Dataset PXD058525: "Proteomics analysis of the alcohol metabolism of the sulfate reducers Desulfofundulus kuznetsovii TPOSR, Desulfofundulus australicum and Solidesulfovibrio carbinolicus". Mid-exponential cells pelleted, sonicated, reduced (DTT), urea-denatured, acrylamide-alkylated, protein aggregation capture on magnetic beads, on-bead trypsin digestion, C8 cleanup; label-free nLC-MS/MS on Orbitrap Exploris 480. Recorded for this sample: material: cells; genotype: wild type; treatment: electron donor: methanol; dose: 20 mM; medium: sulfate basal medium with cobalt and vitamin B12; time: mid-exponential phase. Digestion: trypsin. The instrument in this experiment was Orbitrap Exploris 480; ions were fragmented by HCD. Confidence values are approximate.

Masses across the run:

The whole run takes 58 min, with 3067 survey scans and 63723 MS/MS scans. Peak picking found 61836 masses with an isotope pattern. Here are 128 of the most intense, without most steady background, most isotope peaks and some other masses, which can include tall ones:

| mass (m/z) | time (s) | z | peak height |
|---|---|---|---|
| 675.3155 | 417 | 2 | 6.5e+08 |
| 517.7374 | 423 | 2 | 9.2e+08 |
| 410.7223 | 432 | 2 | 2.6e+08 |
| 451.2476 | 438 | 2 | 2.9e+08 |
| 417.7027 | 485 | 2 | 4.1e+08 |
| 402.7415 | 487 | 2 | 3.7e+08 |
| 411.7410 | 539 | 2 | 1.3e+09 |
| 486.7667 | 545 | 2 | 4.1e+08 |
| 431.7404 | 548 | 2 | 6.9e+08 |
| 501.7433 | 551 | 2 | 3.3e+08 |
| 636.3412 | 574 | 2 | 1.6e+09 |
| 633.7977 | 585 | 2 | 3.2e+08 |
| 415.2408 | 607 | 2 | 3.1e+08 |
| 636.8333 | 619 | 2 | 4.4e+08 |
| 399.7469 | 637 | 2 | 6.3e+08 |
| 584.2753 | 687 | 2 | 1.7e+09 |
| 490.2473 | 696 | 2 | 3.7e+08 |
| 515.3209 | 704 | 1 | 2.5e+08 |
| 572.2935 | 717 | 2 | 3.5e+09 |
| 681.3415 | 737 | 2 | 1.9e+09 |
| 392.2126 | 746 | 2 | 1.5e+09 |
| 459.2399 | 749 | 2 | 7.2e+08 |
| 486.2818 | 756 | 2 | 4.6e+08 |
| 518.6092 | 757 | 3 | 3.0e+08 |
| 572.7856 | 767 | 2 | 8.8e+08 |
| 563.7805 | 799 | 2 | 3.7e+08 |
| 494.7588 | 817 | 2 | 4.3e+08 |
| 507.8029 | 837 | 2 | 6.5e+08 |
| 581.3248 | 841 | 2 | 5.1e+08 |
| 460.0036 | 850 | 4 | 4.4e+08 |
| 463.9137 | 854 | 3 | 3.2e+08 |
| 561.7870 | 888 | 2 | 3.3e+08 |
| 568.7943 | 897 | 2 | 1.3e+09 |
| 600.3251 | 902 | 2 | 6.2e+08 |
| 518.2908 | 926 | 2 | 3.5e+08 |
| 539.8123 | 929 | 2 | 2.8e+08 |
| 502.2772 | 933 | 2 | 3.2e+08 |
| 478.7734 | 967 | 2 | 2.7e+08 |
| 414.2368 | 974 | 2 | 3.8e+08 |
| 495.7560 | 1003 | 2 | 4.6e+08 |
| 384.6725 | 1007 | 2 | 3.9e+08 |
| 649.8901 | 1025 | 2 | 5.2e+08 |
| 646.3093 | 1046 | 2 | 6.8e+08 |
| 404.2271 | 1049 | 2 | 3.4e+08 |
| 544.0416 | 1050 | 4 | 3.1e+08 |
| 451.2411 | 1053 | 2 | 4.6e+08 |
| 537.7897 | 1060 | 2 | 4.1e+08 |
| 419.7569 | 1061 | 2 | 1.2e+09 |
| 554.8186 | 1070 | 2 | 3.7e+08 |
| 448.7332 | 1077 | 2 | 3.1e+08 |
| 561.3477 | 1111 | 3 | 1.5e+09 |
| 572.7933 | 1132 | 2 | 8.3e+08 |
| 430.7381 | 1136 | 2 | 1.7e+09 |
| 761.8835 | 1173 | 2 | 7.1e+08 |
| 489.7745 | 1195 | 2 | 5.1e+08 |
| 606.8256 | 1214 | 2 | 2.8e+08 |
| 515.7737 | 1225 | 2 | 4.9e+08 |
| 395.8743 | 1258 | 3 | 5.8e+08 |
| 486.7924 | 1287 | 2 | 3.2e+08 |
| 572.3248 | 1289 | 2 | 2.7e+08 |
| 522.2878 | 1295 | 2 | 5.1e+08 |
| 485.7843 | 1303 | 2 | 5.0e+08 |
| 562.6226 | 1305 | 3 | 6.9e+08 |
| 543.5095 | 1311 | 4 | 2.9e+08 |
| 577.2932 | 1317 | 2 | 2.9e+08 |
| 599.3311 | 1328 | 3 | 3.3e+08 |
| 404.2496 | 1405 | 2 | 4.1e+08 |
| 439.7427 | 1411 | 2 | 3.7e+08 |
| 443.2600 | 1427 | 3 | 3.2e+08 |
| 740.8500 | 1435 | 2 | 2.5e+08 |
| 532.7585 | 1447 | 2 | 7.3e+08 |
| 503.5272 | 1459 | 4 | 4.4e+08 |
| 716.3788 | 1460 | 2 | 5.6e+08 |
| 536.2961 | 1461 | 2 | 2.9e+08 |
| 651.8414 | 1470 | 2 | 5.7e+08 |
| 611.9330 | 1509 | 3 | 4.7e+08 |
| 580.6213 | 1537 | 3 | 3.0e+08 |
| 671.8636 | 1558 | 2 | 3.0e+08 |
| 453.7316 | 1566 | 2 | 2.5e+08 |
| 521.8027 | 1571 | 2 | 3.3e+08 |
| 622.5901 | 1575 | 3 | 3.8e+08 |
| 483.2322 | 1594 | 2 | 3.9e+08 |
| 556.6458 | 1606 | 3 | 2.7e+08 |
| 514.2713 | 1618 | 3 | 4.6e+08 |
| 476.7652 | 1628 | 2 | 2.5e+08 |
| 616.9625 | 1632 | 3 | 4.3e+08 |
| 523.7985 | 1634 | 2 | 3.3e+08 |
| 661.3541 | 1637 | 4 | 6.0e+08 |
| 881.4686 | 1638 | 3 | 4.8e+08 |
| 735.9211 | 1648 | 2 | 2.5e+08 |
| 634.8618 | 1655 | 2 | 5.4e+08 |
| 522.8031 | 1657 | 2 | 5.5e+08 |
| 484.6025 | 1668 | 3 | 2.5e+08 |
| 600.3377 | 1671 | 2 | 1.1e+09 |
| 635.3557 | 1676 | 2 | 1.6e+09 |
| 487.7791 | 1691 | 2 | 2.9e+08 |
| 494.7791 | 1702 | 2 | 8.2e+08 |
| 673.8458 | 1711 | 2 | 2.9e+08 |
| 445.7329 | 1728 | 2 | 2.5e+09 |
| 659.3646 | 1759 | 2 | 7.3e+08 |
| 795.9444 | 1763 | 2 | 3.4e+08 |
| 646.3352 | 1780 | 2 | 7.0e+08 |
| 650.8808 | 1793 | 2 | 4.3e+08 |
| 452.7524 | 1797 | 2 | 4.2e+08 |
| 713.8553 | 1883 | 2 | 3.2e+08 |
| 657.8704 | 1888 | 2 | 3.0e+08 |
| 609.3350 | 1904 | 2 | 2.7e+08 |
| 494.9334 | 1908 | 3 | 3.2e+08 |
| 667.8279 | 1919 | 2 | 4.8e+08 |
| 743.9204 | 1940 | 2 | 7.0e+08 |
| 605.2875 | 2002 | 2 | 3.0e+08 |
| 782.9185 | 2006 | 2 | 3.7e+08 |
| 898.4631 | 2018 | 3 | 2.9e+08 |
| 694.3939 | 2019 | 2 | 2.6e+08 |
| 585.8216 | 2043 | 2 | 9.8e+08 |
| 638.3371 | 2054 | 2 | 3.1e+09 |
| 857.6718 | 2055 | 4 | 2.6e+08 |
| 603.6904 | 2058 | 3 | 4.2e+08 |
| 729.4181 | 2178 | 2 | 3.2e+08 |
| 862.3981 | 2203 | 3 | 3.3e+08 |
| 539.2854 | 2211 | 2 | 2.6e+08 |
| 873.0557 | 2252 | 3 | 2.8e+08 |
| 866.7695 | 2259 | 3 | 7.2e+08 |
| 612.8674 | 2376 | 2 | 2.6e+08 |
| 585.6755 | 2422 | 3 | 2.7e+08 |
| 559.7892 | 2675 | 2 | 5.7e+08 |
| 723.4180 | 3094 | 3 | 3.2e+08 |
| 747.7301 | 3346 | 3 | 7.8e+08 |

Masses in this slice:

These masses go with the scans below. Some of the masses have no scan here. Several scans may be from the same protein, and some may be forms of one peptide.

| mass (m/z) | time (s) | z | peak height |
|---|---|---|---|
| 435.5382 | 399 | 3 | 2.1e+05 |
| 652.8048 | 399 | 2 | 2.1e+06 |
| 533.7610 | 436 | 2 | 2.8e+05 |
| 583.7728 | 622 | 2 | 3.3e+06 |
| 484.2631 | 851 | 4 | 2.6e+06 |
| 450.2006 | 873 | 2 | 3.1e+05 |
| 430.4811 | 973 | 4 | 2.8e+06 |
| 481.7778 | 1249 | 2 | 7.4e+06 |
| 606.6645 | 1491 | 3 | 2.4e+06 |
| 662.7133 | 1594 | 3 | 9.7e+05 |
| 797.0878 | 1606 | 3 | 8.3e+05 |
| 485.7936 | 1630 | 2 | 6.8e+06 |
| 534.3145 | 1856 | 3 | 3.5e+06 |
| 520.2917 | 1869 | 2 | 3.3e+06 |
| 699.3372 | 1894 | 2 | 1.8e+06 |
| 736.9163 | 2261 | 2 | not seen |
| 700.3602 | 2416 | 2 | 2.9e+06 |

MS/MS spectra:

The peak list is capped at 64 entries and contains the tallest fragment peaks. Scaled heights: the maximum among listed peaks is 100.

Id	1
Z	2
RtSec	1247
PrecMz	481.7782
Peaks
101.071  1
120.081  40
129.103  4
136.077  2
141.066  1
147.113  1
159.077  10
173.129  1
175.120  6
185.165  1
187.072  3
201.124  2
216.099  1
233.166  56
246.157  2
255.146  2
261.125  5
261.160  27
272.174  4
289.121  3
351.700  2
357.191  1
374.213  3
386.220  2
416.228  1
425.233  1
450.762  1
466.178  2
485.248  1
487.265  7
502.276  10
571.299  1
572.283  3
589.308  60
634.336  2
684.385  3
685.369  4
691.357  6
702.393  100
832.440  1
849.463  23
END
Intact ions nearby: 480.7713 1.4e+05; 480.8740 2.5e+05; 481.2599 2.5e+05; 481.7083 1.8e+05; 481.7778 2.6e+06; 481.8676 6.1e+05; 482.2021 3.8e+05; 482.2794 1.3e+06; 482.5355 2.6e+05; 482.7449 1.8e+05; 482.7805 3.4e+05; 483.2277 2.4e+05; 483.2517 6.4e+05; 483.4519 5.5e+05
Peak annotations: 101.071 [Imm-Q], 120.081 [Imm-F], 173.129 [int(LS-CO)], 175.120 [y1], 201.124 [int(LS)], 216.099 [int(SQ)], 233.166 [a2], 246.157 [y2], 261.160 [b2], 351.700 [y6^2+], 357.191 [y3-NH3], 374.213 [y3], 416.228 [y7-H2O^2+], 425.233 [y7^2+], 485.248 [y4-NH3], 502.276 [y4], 571.299 [y5-H2O], 572.283 [y5-NH3], 589.308 [y5], 684.385 [y6-H2O], 685.369 [y6-NH3], 702.393 [y6], 832.440 [y7-NH3], 849.463 [y7]
Potential peptides:
1) LFLSQQAR (99%)

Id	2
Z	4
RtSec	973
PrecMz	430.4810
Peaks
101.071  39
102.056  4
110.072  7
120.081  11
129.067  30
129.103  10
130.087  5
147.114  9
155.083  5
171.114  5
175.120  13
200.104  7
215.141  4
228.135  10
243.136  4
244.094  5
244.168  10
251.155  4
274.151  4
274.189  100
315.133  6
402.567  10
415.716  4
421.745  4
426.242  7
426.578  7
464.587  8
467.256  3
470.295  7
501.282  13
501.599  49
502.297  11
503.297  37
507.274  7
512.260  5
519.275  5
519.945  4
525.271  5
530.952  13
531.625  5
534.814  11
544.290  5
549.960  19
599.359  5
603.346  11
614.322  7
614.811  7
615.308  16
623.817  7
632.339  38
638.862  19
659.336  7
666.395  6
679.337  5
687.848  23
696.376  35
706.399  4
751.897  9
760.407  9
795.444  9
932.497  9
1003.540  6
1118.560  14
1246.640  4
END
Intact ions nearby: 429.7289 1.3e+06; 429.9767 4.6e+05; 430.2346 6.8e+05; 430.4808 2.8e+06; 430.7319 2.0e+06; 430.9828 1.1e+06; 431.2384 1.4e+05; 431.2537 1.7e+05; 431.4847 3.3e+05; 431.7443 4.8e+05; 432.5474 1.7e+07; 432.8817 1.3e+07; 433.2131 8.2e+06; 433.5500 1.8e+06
Peak annotations: 101.071 [a2], 102.056 [Imm-E], 110.072 [Imm-H], 129.067 [b2], 175.120 [y1], 200.104 [b3], 244.094 [int(QD)], 274.189 [y2], 315.133 [int(AQD)], 402.567 [y10^3+], 426.242 [y11^3+], 426.578 [y11^3+ 13C], 464.587 [y12^3+], 470.295 [y8^2+], 502.297 [y4], 507.274 [y13^3+], 530.952 [y14^3+], 534.814 [y9^2+], 549.960 [y15^3+], 599.359 [y5], 603.346 [y10^2+], 638.862 [y11^2+], 696.376 [y12^2+], 751.897 [y13-NH3^2+], 760.407 [y13^2+]
Potential peptides:
1) AGAQDAHEAIRPIDVR (99%)

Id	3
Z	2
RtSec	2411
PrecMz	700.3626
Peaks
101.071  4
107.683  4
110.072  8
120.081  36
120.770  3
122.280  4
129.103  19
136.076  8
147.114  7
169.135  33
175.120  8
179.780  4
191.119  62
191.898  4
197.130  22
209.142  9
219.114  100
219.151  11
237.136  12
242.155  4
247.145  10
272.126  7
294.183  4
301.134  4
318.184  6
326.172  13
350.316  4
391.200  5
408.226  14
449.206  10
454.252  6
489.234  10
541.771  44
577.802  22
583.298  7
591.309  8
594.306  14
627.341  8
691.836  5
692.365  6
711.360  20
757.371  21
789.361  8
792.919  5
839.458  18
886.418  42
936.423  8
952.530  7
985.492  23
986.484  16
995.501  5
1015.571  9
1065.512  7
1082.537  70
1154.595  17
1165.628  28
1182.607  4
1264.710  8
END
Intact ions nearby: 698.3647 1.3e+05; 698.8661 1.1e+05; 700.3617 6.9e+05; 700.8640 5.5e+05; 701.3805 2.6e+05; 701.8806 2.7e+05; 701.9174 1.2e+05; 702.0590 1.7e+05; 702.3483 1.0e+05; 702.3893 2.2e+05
Peak annotations: 120.081 [Imm-F], 129.103 [y1-H2O], 136.076 [Imm-Y], 147.114 [y1], 169.135 [int(VP-CO)], 191.119 [a2], 197.130 [int(VP)], 219.114 [b2], 219.151 [int(FV-CO)], 247.145 [int(FV)], 294.183 [y2], 301.134 [int(WN)], 318.184 [b3], 326.172 [int(PVE)], 391.200 [y3-NH3], 408.226 [y3], 489.234 [int(PVEY)], 541.771 [y8^2+], 591.309 [y9^2+], 594.306 [y4], 757.371 [y5], 789.361 [int(PVEYWN)], 886.418 [y6], 985.492 [y7], 1065.512 [y8-NH3], 1082.537 [y8]
Potential peptides:
1) AFVPVEYWNFK (99%)

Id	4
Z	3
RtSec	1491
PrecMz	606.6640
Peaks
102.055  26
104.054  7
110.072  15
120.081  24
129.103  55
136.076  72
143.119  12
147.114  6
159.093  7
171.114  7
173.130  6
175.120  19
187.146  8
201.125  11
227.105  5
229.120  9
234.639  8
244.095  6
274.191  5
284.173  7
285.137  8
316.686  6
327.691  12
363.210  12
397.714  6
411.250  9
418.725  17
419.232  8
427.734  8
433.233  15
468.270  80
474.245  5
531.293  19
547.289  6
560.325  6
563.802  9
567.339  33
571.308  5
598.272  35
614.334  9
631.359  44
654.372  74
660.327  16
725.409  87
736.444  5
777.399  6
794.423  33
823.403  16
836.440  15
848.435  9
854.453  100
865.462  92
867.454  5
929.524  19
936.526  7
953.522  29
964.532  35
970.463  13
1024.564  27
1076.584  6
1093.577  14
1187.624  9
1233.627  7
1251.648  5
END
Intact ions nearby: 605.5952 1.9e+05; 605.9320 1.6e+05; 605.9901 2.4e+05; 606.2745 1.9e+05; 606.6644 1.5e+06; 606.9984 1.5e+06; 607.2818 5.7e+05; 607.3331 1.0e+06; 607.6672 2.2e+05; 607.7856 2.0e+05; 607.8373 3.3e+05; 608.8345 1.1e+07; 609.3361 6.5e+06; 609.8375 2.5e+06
Peak annotations: 102.055 [Imm-E], 110.072 [Imm-H], 120.081 [Imm-F], 136.076 [Imm-Y], 143.119 [int(LG-CO)], 171.114 [int(LG)], 175.120 [y1], 201.125 [int(VE-CO)], 229.120 [int(VE)], 234.639 [y4^2+], 274.191 [y2], 284.173 [y5^2+], 327.691 [y6^2+], 363.210 [y7^2+], 397.714 [b7^2+], 411.250 [y3], 418.725 [y8-H2O^2+], 427.734 [y8^2+], 433.233 [b8^2+], 468.270 [y4], 547.289 [b10^2+], 560.325 [b5], 567.339 [y5], 614.334 [b6-NH3], 631.359 [b6], 654.372 [y6], 725.409 [y7], 777.399 [b7-NH3], 794.423 [b7], 836.440 [y8-H2O], 848.435 [b8-NH3], 854.453 [y8], 865.462 [b8], 953.522 [y9], 964.532 [b9], 1024.564 [y10], 1093.577 [b10], 1187.624 [y11], 1233.627 [b12-H2O], 1251.648 [b12]
Potential peptides:
1) KFLGNAYAVEASVGHVR (99%)

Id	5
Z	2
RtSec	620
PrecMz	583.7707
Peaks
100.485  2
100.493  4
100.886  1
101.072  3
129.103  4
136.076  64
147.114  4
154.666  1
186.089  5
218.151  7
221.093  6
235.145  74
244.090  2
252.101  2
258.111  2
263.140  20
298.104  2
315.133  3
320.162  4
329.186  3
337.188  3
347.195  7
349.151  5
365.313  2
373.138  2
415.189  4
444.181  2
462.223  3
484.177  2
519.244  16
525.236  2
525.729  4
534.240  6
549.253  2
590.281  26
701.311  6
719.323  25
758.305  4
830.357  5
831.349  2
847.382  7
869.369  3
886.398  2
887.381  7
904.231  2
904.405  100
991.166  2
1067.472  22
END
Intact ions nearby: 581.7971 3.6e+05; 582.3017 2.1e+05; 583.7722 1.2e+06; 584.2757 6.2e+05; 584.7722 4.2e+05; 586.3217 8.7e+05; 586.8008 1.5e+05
Peak annotations: 101.072 [Imm-Q], 129.103 [y1-H2O], 136.076 [Imm-Y], 147.114 [y1], 186.089 [int(GQ)], 218.151 [y2], 221.093 [int(YG)], 235.145 [a2], 258.111 [int(QE)], 263.140 [b2], 315.133 [int(GQE)], 320.162 [b3], 329.186 [y3-H2O], 347.195 [y3], 349.151 [int(YGQ)], 373.138 [int(EAGD)], 415.189 [y8-H2O^2+], 462.223 [y4], 519.244 [y5], 525.236 [y10-H2O^2+], 525.729 [y10-NH3^2+], 534.240 [y10^2+], 590.281 [y6], 701.311 [y7-H2O], 719.323 [y7], 830.357 [y8-NH3], 847.382 [y8], 886.398 [y9-H2O], 887.381 [y9-NH3], 904.405 [y9], 1067.472 [y10]
Potential peptides:
1) VYGQEAGDEAK (99%)

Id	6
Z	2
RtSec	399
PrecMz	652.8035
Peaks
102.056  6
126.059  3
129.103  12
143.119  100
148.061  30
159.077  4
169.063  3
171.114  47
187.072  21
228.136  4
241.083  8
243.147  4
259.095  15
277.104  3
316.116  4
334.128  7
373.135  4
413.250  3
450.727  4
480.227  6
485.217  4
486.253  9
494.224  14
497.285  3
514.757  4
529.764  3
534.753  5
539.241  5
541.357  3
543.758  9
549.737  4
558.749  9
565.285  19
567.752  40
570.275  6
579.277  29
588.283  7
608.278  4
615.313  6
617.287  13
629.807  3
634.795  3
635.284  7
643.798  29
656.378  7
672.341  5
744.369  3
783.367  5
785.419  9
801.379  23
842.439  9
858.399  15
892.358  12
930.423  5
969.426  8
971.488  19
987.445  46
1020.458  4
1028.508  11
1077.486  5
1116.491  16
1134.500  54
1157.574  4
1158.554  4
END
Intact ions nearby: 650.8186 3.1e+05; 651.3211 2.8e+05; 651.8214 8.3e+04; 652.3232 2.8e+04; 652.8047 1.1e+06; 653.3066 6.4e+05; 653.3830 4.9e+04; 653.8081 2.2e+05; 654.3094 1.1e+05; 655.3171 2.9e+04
Peak annotations: 102.056 [Imm-E], 143.119 [a2], 148.061 [y1], 159.077 [int(EG-CO)], 169.063 [int(EG-H2O)], 171.114 [b2], 187.072 [int(EG)], 228.136 [b3], 243.147 [int(GGK)], 259.095 [y2-H2O], 277.104 [y2], 316.116 [y3-H2O], 334.128 [y3], 373.135 [int(EGEG)], 413.250 [b5], 514.757 [b11^2+], 539.241 [y10^2+], 558.749 [y11-H2O^2+], 567.752 [y11^2+], 570.275 [b12-H2O^2+], 579.277 [b12^2+], 608.278 [y12-H2O^2+], 617.287 [y12^2+], 643.798 [p-H2O^2+], 656.378 [b7], 785.419 [b8], 842.439 [b9], 892.358 [y8], 971.488 [b10], 1020.458 [y9], 1028.508 [b11], 1077.486 [y10], 1116.491 [y11-H2O], 1134.500 [y11]
Potential peptides:
1) AVGGKKDEGEGEE (99%)

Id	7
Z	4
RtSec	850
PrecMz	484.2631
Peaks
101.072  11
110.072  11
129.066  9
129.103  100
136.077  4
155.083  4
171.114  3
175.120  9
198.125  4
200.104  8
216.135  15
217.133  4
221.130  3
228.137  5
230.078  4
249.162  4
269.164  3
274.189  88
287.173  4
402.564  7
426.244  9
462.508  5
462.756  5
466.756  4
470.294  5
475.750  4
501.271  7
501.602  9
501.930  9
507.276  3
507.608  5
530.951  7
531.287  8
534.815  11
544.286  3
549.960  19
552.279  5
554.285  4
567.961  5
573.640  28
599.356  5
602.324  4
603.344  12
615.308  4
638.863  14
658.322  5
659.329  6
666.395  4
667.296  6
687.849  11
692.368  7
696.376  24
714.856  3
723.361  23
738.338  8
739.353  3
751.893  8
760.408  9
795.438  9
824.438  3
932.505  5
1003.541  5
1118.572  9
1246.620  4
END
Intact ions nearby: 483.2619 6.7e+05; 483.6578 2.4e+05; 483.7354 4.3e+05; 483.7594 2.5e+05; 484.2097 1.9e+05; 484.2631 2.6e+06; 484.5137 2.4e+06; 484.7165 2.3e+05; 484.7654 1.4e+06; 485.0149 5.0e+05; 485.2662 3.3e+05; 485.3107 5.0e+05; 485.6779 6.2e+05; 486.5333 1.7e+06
Against scan 2, this peptide measures about 215.13 Da heavier. Shared peaks include scan 2's y10^3+, y11^2+, y11^3+, y12^2+, y13^2+, y13^3+, y14^3+ and y15^3+.
Peak annotations: 101.072 [Imm-Q], 110.072 [Imm-H], 129.066 [int(AG)], 175.120 [y1], 198.125 [b2-H2O], 200.104 [int(AQ)], 216.135 [b2], 269.164 [b3-H2O], 274.189 [y2], 287.173 [b3], 402.564 [y10^3+], 426.244 [y11^3+], 462.508 [y17^4+], 462.756 [y17^4+ 13C], 470.294 [y8^2+], 507.276 [y13^3+], 507.608 [y13^3+ 13C], 530.951 [y14^3+], 531.287 [y14^3+ 13C], 534.815 [y9^2+], 549.960 [y15^3+], 554.285 [b16^3+], 573.640 [y16^3+], 599.356 [y5], 603.344 [y10^2+], 638.863 [y11^2+], 658.322 [b7], 696.376 [y12^2+], 751.893 [y13-NH3^2+], 760.408 [y13^2+], 824.438 [y15^2+]
Potential peptides:
1) SKAGAQDAHEAIRPIDVR (99%)

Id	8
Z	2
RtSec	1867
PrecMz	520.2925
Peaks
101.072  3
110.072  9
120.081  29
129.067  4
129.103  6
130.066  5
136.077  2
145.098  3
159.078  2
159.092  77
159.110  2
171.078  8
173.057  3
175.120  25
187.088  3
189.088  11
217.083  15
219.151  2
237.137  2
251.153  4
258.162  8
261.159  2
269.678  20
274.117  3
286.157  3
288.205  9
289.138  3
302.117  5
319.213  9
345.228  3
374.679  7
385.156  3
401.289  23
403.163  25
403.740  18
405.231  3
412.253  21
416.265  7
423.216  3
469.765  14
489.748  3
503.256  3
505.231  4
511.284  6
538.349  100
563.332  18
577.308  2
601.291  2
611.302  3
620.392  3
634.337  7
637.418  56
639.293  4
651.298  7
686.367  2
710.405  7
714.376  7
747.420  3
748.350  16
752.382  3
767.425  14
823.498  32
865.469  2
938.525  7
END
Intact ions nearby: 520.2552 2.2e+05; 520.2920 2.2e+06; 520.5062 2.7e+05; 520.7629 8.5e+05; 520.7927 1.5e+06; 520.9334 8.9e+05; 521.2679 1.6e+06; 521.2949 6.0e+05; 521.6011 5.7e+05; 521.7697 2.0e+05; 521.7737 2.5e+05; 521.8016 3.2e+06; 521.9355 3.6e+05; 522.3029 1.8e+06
Peak annotations: 110.072 [Imm-H], 159.092 [Imm-W], 175.120 [y1], 189.088 [a2], 217.083 [b2], 237.137 [int(VH)], 251.153 [int(HL)], 258.162 [int(WV-CO)], 269.678 [y4^2+], 286.157 [int(WV)], 288.205 [y2], 302.117 [int(DW)], 319.213 [y5^2+], 385.156 [b3-H2O], 401.289 [y3], 403.163 [b3], 403.740 [y6-NH3^2+], 412.253 [y6^2+], 423.216 [int(WVH)], 469.765 [y7^2+], 511.284 [p-H2O^2+], 538.349 [y4], 620.392 [y5-NH3], 637.418 [y5], 639.293 [b5], 752.382 [b6], 823.498 [y6], 865.469 [b7], 938.525 [y7]
Potential peptides:
1) TDWVHLLR (99%)

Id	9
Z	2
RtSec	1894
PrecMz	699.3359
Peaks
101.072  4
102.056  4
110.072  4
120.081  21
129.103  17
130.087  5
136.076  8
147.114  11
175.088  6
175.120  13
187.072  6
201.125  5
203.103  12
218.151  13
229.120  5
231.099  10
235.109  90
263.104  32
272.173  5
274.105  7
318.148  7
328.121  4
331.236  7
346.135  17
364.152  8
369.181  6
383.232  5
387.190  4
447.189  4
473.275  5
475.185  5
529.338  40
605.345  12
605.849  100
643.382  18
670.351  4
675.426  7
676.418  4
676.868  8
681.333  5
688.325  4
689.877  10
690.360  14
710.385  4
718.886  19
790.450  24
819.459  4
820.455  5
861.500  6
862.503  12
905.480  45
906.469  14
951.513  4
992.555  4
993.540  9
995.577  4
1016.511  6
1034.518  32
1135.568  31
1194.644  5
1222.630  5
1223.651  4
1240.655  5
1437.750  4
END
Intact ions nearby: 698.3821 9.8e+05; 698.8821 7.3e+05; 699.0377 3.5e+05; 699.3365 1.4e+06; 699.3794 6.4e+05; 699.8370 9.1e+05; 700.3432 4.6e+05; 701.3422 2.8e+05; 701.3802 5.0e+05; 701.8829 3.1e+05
Peak annotations: 102.056 [Imm-E], 120.081 [Imm-F], 129.103 [y1-H2O], 130.087 [y1-NH3], 147.114 [y1], 201.125 [y2-NH3], 203.103 [int(TE-CO)], 218.151 [y2], 231.099 [int(TE)], 235.109 [a2], 263.104 [b2], 331.236 [y3], 364.152 [b3], 383.232 [int(PTLA)], 475.185 [b4-H2O], 529.338 [y5], 643.382 [y6], 790.450 [y7], 905.480 [y8], 1016.511 [y9-H2O], 1034.518 [y9], 1135.568 [y10]
Potential peptides:
1) DFTEDFNPTLAK (99%)

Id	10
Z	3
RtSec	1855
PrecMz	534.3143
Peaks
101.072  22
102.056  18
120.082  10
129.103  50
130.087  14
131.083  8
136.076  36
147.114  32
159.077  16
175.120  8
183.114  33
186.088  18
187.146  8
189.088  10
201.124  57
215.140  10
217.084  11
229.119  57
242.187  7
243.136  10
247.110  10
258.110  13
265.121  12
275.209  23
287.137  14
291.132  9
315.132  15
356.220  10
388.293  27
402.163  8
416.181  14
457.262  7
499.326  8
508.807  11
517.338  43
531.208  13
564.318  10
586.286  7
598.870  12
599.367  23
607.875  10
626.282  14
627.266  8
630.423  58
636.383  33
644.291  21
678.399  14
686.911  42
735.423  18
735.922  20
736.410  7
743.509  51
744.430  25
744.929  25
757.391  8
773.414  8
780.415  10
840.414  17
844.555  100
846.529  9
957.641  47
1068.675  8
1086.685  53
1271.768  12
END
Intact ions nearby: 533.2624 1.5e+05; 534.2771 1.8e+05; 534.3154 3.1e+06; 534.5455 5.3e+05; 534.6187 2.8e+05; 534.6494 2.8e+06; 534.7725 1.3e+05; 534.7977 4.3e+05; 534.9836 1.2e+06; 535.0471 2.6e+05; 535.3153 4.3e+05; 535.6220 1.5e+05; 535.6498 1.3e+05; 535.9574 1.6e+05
Peak annotations: 101.072 [Imm-Q], 102.056 [Imm-E], 129.103 [y1-H2O], 130.087 [y1-NH3], 131.083 [int(TG-CO)], 147.114 [y1], 159.077 [int(TG)], 186.088 [int(GQ)], 187.146 [int(LT-CO)], 189.088 [int(DT-CO)], 201.124 [a2], 215.140 [int(LT)], 217.084 [int(DT)], 229.119 [b2], 242.187 [int(LK)], 243.136 [int(EL)], 258.110 [int(QE)], 275.209 [y2], 287.137 [int(TGQ)], 315.132 [int(GQE)], 356.220 [int(LLE)], 388.293 [y3], 402.163 [int(DTGQ)], 416.181 [int(TGQE)], 499.326 [y4-H2O], 517.338 [y4], 598.870 [y10-H2O^2+], 599.367 [y10-NH3^2+], 607.875 [y10^2+], 626.282 [b6-H2O], 627.266 [b6-NH3], 630.423 [y5], 636.383 [y11^2+], 644.291 [b6], 678.399 [y12-NH3^2+], 686.911 [y12^2+], 735.423 [y13-H2O^2+], 735.922 [y13-H2O^2+ 13C], 743.509 [y6], 744.430 [y13^2+], 744.929 [y13^2+ 13C], 840.414 [b8-H2O], 844.555 [y7], 957.641 [y8], 1068.675 [y9-H2O], 1086.685 [y9], 1271.768 [y11]
Potential peptides:
1) LDTGQELTLLELKK (99%)

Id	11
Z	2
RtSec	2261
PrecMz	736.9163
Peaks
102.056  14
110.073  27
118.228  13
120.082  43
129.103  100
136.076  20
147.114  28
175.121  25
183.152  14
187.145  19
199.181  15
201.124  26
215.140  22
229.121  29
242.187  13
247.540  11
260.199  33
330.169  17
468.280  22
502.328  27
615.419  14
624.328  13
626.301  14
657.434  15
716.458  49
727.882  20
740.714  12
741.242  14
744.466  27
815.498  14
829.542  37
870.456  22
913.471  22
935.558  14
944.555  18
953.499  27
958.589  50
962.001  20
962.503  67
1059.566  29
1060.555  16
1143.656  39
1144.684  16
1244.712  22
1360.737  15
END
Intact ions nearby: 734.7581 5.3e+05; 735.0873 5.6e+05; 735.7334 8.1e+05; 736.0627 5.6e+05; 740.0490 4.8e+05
Against scan 10, this peptide measures about 128.10 Da lighter. The peaks in common include scan 10's b2 and y1. Moved by the same mass: that scan's y5 to 502.328 (y4 here), y6 to 615.419 (y5 here), y7 to 716.458 (y6 here), y8 to 829.542 (y7 here), y9 to 958.589 (y8 here).
Peak annotations: 102.056 [Imm-E], 129.103 [y1-H2O], 147.114 [y1], 201.124 [a2], 229.121 [b2], 242.187 [y2-H2O], 260.199 [y2], 330.169 [b3], 502.328 [y4], 615.419 [y5], 716.458 [y6], 829.542 [y7], 953.499 [b9-H2O], 958.589 [y8], 1143.656 [y10], 1244.712 [y11]
Potential peptides:
1) LDTGQELTLLELK (99%)

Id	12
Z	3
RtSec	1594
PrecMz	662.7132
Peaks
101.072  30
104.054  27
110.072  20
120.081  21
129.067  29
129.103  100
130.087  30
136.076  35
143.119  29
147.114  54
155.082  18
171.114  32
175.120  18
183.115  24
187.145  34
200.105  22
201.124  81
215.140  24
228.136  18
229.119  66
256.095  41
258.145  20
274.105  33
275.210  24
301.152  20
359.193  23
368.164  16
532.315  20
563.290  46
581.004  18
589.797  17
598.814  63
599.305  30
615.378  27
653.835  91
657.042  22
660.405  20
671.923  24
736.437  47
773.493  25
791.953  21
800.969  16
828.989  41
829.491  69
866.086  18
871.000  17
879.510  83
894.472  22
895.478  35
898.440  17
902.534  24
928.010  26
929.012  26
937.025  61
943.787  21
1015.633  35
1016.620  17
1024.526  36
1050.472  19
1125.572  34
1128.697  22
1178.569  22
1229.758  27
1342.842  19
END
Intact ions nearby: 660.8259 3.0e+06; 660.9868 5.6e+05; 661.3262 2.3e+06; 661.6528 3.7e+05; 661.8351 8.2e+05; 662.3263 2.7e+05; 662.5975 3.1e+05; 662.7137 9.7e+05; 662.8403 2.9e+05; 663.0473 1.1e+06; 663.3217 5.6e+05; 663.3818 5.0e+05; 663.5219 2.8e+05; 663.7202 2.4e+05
Relative to scan 10, this peptide measures about 385.20 Da heavier. The peaks in common include that scan's b2 and y1. Shifted by that mass: scan 10's y2 to 660.405 (y5 here), y3 to 773.493 (y6 here), y4 to 902.534 (y7 here), y5 to 1015.633 (y8 here), y6 to 1128.697 (y9 here).
Peak annotations: 101.072 [Imm-Q], 129.103 [y1-H2O], 130.087 [y1-NH3], 147.114 [y1], 201.124 [a2], 229.119 [b2], 256.095 [int(DTG-H2O)], 258.145 [y2-NH3], 274.105 [int(DTG)], 532.315 [y4], 615.378 [y10^2+], 657.042 [p-NH3^3+], 660.405 [y5], 671.923 [y11^2+], 736.437 [y12^2+], 773.493 [y6], 791.953 [b14^2+], 828.989 [y14^2+], 829.491 [y14^2+ 13C], 871.000 [y15-NH3^2+], 879.510 [y15^2+], 902.534 [y7], 928.010 [y16-H2O^2+], 937.025 [y16^2+], 1015.633 [y8], 1128.697 [y9], 1229.758 [y10], 1342.842 [y11]
Potential peptides:
1) LDTGQELTLLELKKEQK (99%)

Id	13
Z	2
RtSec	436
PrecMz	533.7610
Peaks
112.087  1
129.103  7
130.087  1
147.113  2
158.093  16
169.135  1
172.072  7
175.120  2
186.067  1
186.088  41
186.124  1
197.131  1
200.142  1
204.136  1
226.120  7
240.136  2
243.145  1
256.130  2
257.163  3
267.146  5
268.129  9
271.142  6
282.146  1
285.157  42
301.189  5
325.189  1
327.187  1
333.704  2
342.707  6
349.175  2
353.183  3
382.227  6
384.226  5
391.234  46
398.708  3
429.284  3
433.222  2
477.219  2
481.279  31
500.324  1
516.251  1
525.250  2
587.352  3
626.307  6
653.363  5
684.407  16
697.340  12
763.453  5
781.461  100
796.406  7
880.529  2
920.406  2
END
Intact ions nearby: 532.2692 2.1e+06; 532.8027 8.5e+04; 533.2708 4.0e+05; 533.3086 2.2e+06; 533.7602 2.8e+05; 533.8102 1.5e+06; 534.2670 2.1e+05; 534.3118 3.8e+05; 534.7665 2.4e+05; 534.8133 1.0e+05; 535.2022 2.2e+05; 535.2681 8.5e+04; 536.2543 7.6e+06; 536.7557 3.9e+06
Peak annotations: nothing assigned
Potential peptides: none found
Seems to contain ions of: NAVPPSAKPGK, charge 2, m/z 533.31; its peaks: 147.113 [y1], 186.088 [b2], 204.136 [y2], 285.157 [b3], 301.189 [y3], 429.284 [y4], 587.352 [y6], 684.407 [y7], 781.461 [y8], 880.529 [y9]

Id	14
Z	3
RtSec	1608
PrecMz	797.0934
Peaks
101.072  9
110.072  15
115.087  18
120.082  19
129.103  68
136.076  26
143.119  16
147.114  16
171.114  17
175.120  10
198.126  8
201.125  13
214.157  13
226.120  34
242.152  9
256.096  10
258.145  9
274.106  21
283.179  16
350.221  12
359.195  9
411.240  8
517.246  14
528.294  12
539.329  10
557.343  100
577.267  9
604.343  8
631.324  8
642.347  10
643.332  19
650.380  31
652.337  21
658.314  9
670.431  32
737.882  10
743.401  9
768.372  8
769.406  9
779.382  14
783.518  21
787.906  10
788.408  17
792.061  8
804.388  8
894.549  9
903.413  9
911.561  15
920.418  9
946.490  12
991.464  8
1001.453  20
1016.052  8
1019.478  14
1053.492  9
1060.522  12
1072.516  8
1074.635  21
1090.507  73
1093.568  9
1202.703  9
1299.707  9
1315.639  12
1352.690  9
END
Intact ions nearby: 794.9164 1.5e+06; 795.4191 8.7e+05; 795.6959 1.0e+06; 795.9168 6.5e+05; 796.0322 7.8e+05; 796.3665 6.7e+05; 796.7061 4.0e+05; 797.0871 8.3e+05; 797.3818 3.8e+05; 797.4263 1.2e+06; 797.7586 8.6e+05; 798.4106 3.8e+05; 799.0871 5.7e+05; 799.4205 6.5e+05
Peak annotations: 101.072 [Imm-Q], 120.082 [Imm-F], 129.103 [y1-H2O], 136.076 [Imm-Y], 143.119 [a2], 147.114 [y1], 171.114 [b2], 198.126 [int(PQ-CO)], 214.157 [int(QI-CO)], 226.120 [int(PQ)], 242.152 [int(QI)], 258.145 [y2-NH3], 283.179 [int(PGK)], 411.240 [int(PGKQ)], 517.246 [int(PQYQ)], 557.343 [y5], 642.347 [b6], 650.380 [y11^2+], 658.314 [b12^2+], 670.431 [y6], 783.518 [y7], 894.549 [y8-NH3], 911.561 [y8], 1001.453 [b9-H2O], 1019.478 [b9], 1060.522 [y18^2+], 1072.516 [b10-H2O], 1074.635 [y9], 1090.507 [b10], 1202.703 [y10], 1315.639 [b12]
Potential peptides:
1) LGVDEKDDFAPQYQIIPGKQK (99%)

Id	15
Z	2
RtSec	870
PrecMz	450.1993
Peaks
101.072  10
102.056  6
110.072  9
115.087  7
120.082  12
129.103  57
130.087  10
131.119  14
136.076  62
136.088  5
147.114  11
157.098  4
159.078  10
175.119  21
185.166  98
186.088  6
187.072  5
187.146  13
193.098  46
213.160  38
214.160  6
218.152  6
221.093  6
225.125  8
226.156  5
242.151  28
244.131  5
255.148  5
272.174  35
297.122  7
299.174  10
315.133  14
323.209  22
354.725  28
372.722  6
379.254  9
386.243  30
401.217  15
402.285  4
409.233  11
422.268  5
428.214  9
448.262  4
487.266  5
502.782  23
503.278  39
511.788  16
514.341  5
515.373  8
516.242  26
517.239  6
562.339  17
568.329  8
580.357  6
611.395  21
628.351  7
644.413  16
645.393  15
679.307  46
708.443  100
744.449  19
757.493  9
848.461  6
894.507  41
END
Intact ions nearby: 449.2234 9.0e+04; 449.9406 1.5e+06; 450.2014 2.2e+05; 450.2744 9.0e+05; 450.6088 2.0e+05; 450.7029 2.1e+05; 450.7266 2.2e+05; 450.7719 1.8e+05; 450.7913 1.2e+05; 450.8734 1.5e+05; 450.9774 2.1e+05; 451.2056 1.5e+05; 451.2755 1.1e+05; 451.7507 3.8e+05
Peak annotations: 102.056 [Imm-E], 136.076 [Imm-Y], 175.119 [y1], 193.098 [a2], 221.093 [b2], 255.148 [y2-NH3], 272.174 [y2], 401.217 [y3], 516.242 [y4], 679.307 [y5]
Potential peptides:
1) GYYDEPR (99%)
Probably mixed in: IVIQGEPPKPAAK, charge 3, m/z 449.94; its peaks: 147.114 [y1], 213.160 [b2], 218.152 [y2], 386.243 [y4], 514.341 [y5], 611.395 [y6], 708.443 [y7], 894.507 [y9]

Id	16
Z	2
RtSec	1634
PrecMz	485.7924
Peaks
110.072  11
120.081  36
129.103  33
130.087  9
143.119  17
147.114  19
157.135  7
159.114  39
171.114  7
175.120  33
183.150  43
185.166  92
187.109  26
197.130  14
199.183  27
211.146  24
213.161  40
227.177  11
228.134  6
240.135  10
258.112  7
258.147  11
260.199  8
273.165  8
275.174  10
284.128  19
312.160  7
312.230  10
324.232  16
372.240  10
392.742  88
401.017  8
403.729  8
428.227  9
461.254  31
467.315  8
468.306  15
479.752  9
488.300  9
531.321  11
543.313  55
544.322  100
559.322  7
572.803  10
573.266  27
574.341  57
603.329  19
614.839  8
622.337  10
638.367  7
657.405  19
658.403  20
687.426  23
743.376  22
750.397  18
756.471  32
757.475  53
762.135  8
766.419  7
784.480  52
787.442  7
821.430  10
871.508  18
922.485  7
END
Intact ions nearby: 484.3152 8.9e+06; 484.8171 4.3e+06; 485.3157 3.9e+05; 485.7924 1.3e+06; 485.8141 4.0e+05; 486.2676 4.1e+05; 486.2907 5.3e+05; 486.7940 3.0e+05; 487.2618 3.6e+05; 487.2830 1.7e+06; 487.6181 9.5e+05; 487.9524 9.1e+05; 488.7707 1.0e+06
Peak annotations: 129.103 [y1-H2O], 130.087 [y1-NH3], 147.114 [y1], 159.114 [a2], 187.109 [b2], 258.147 [y2-NH3], 275.174 [y2], 324.232 [int(PIL)], 392.742 [y6^2+], 461.254 [y3], 574.341 [y4], 638.367 [int(PILWQ)], 687.426 [y5], 784.480 [y6], 871.508 [y7]
Potential peptides:
1) VSPILWQK (99%)

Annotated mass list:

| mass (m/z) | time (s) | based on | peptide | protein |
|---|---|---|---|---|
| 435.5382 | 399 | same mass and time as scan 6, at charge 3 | AVGGKKDEGEGEE | topA |
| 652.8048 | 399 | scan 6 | AVGGKKDEGEGEE | topA |
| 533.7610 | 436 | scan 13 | unassigned | - |
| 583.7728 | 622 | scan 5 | VYGQEAGDEAK | topA |
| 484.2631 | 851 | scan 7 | SKAGAQDAHEAIRPIDVR | topA |
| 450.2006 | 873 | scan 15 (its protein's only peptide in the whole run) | GYYDEPR | (Fe-S)-binding protein (A0A4P6HKA8) (rests on one peptide) |
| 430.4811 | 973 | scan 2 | AGAQDAHEAIRPIDVR | topA |
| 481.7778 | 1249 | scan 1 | LFLSQQAR | topA |
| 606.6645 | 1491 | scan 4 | KFLGNAYAVEASVGHVR | topA |
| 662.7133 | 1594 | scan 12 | LDTGQELTLLELKKEQK | topA |
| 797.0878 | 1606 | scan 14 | LGVDEKDDFAPQYQIIPGKQK | topA |
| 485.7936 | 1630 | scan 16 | VSPILWQK | topA |
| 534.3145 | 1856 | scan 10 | LDTGQELTLLELKK | topA |
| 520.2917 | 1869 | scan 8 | TDWVHLLR | topA |
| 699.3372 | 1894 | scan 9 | DFTEDFNPTLAK | topA |
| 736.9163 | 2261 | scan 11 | LDTGQELTLLELK | topA |
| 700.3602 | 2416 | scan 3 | AFVPVEYWNFK | topA |

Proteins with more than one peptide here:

- Scans 1, 2, 3, 4, 5, 6, 7, 8, 9, 10, 11, 12, 14 and 16: 14 peptides of DNA topoisomerase 1 (topA, A0A4V0YRD0, Solidesulfovibrio carbinolicus). These scans cover residues 19-35, 42-62, 132-139, 150-157, 184-194, 337-354, 418-428, 433-449, 538-557 and 743-755 of its 755 residues.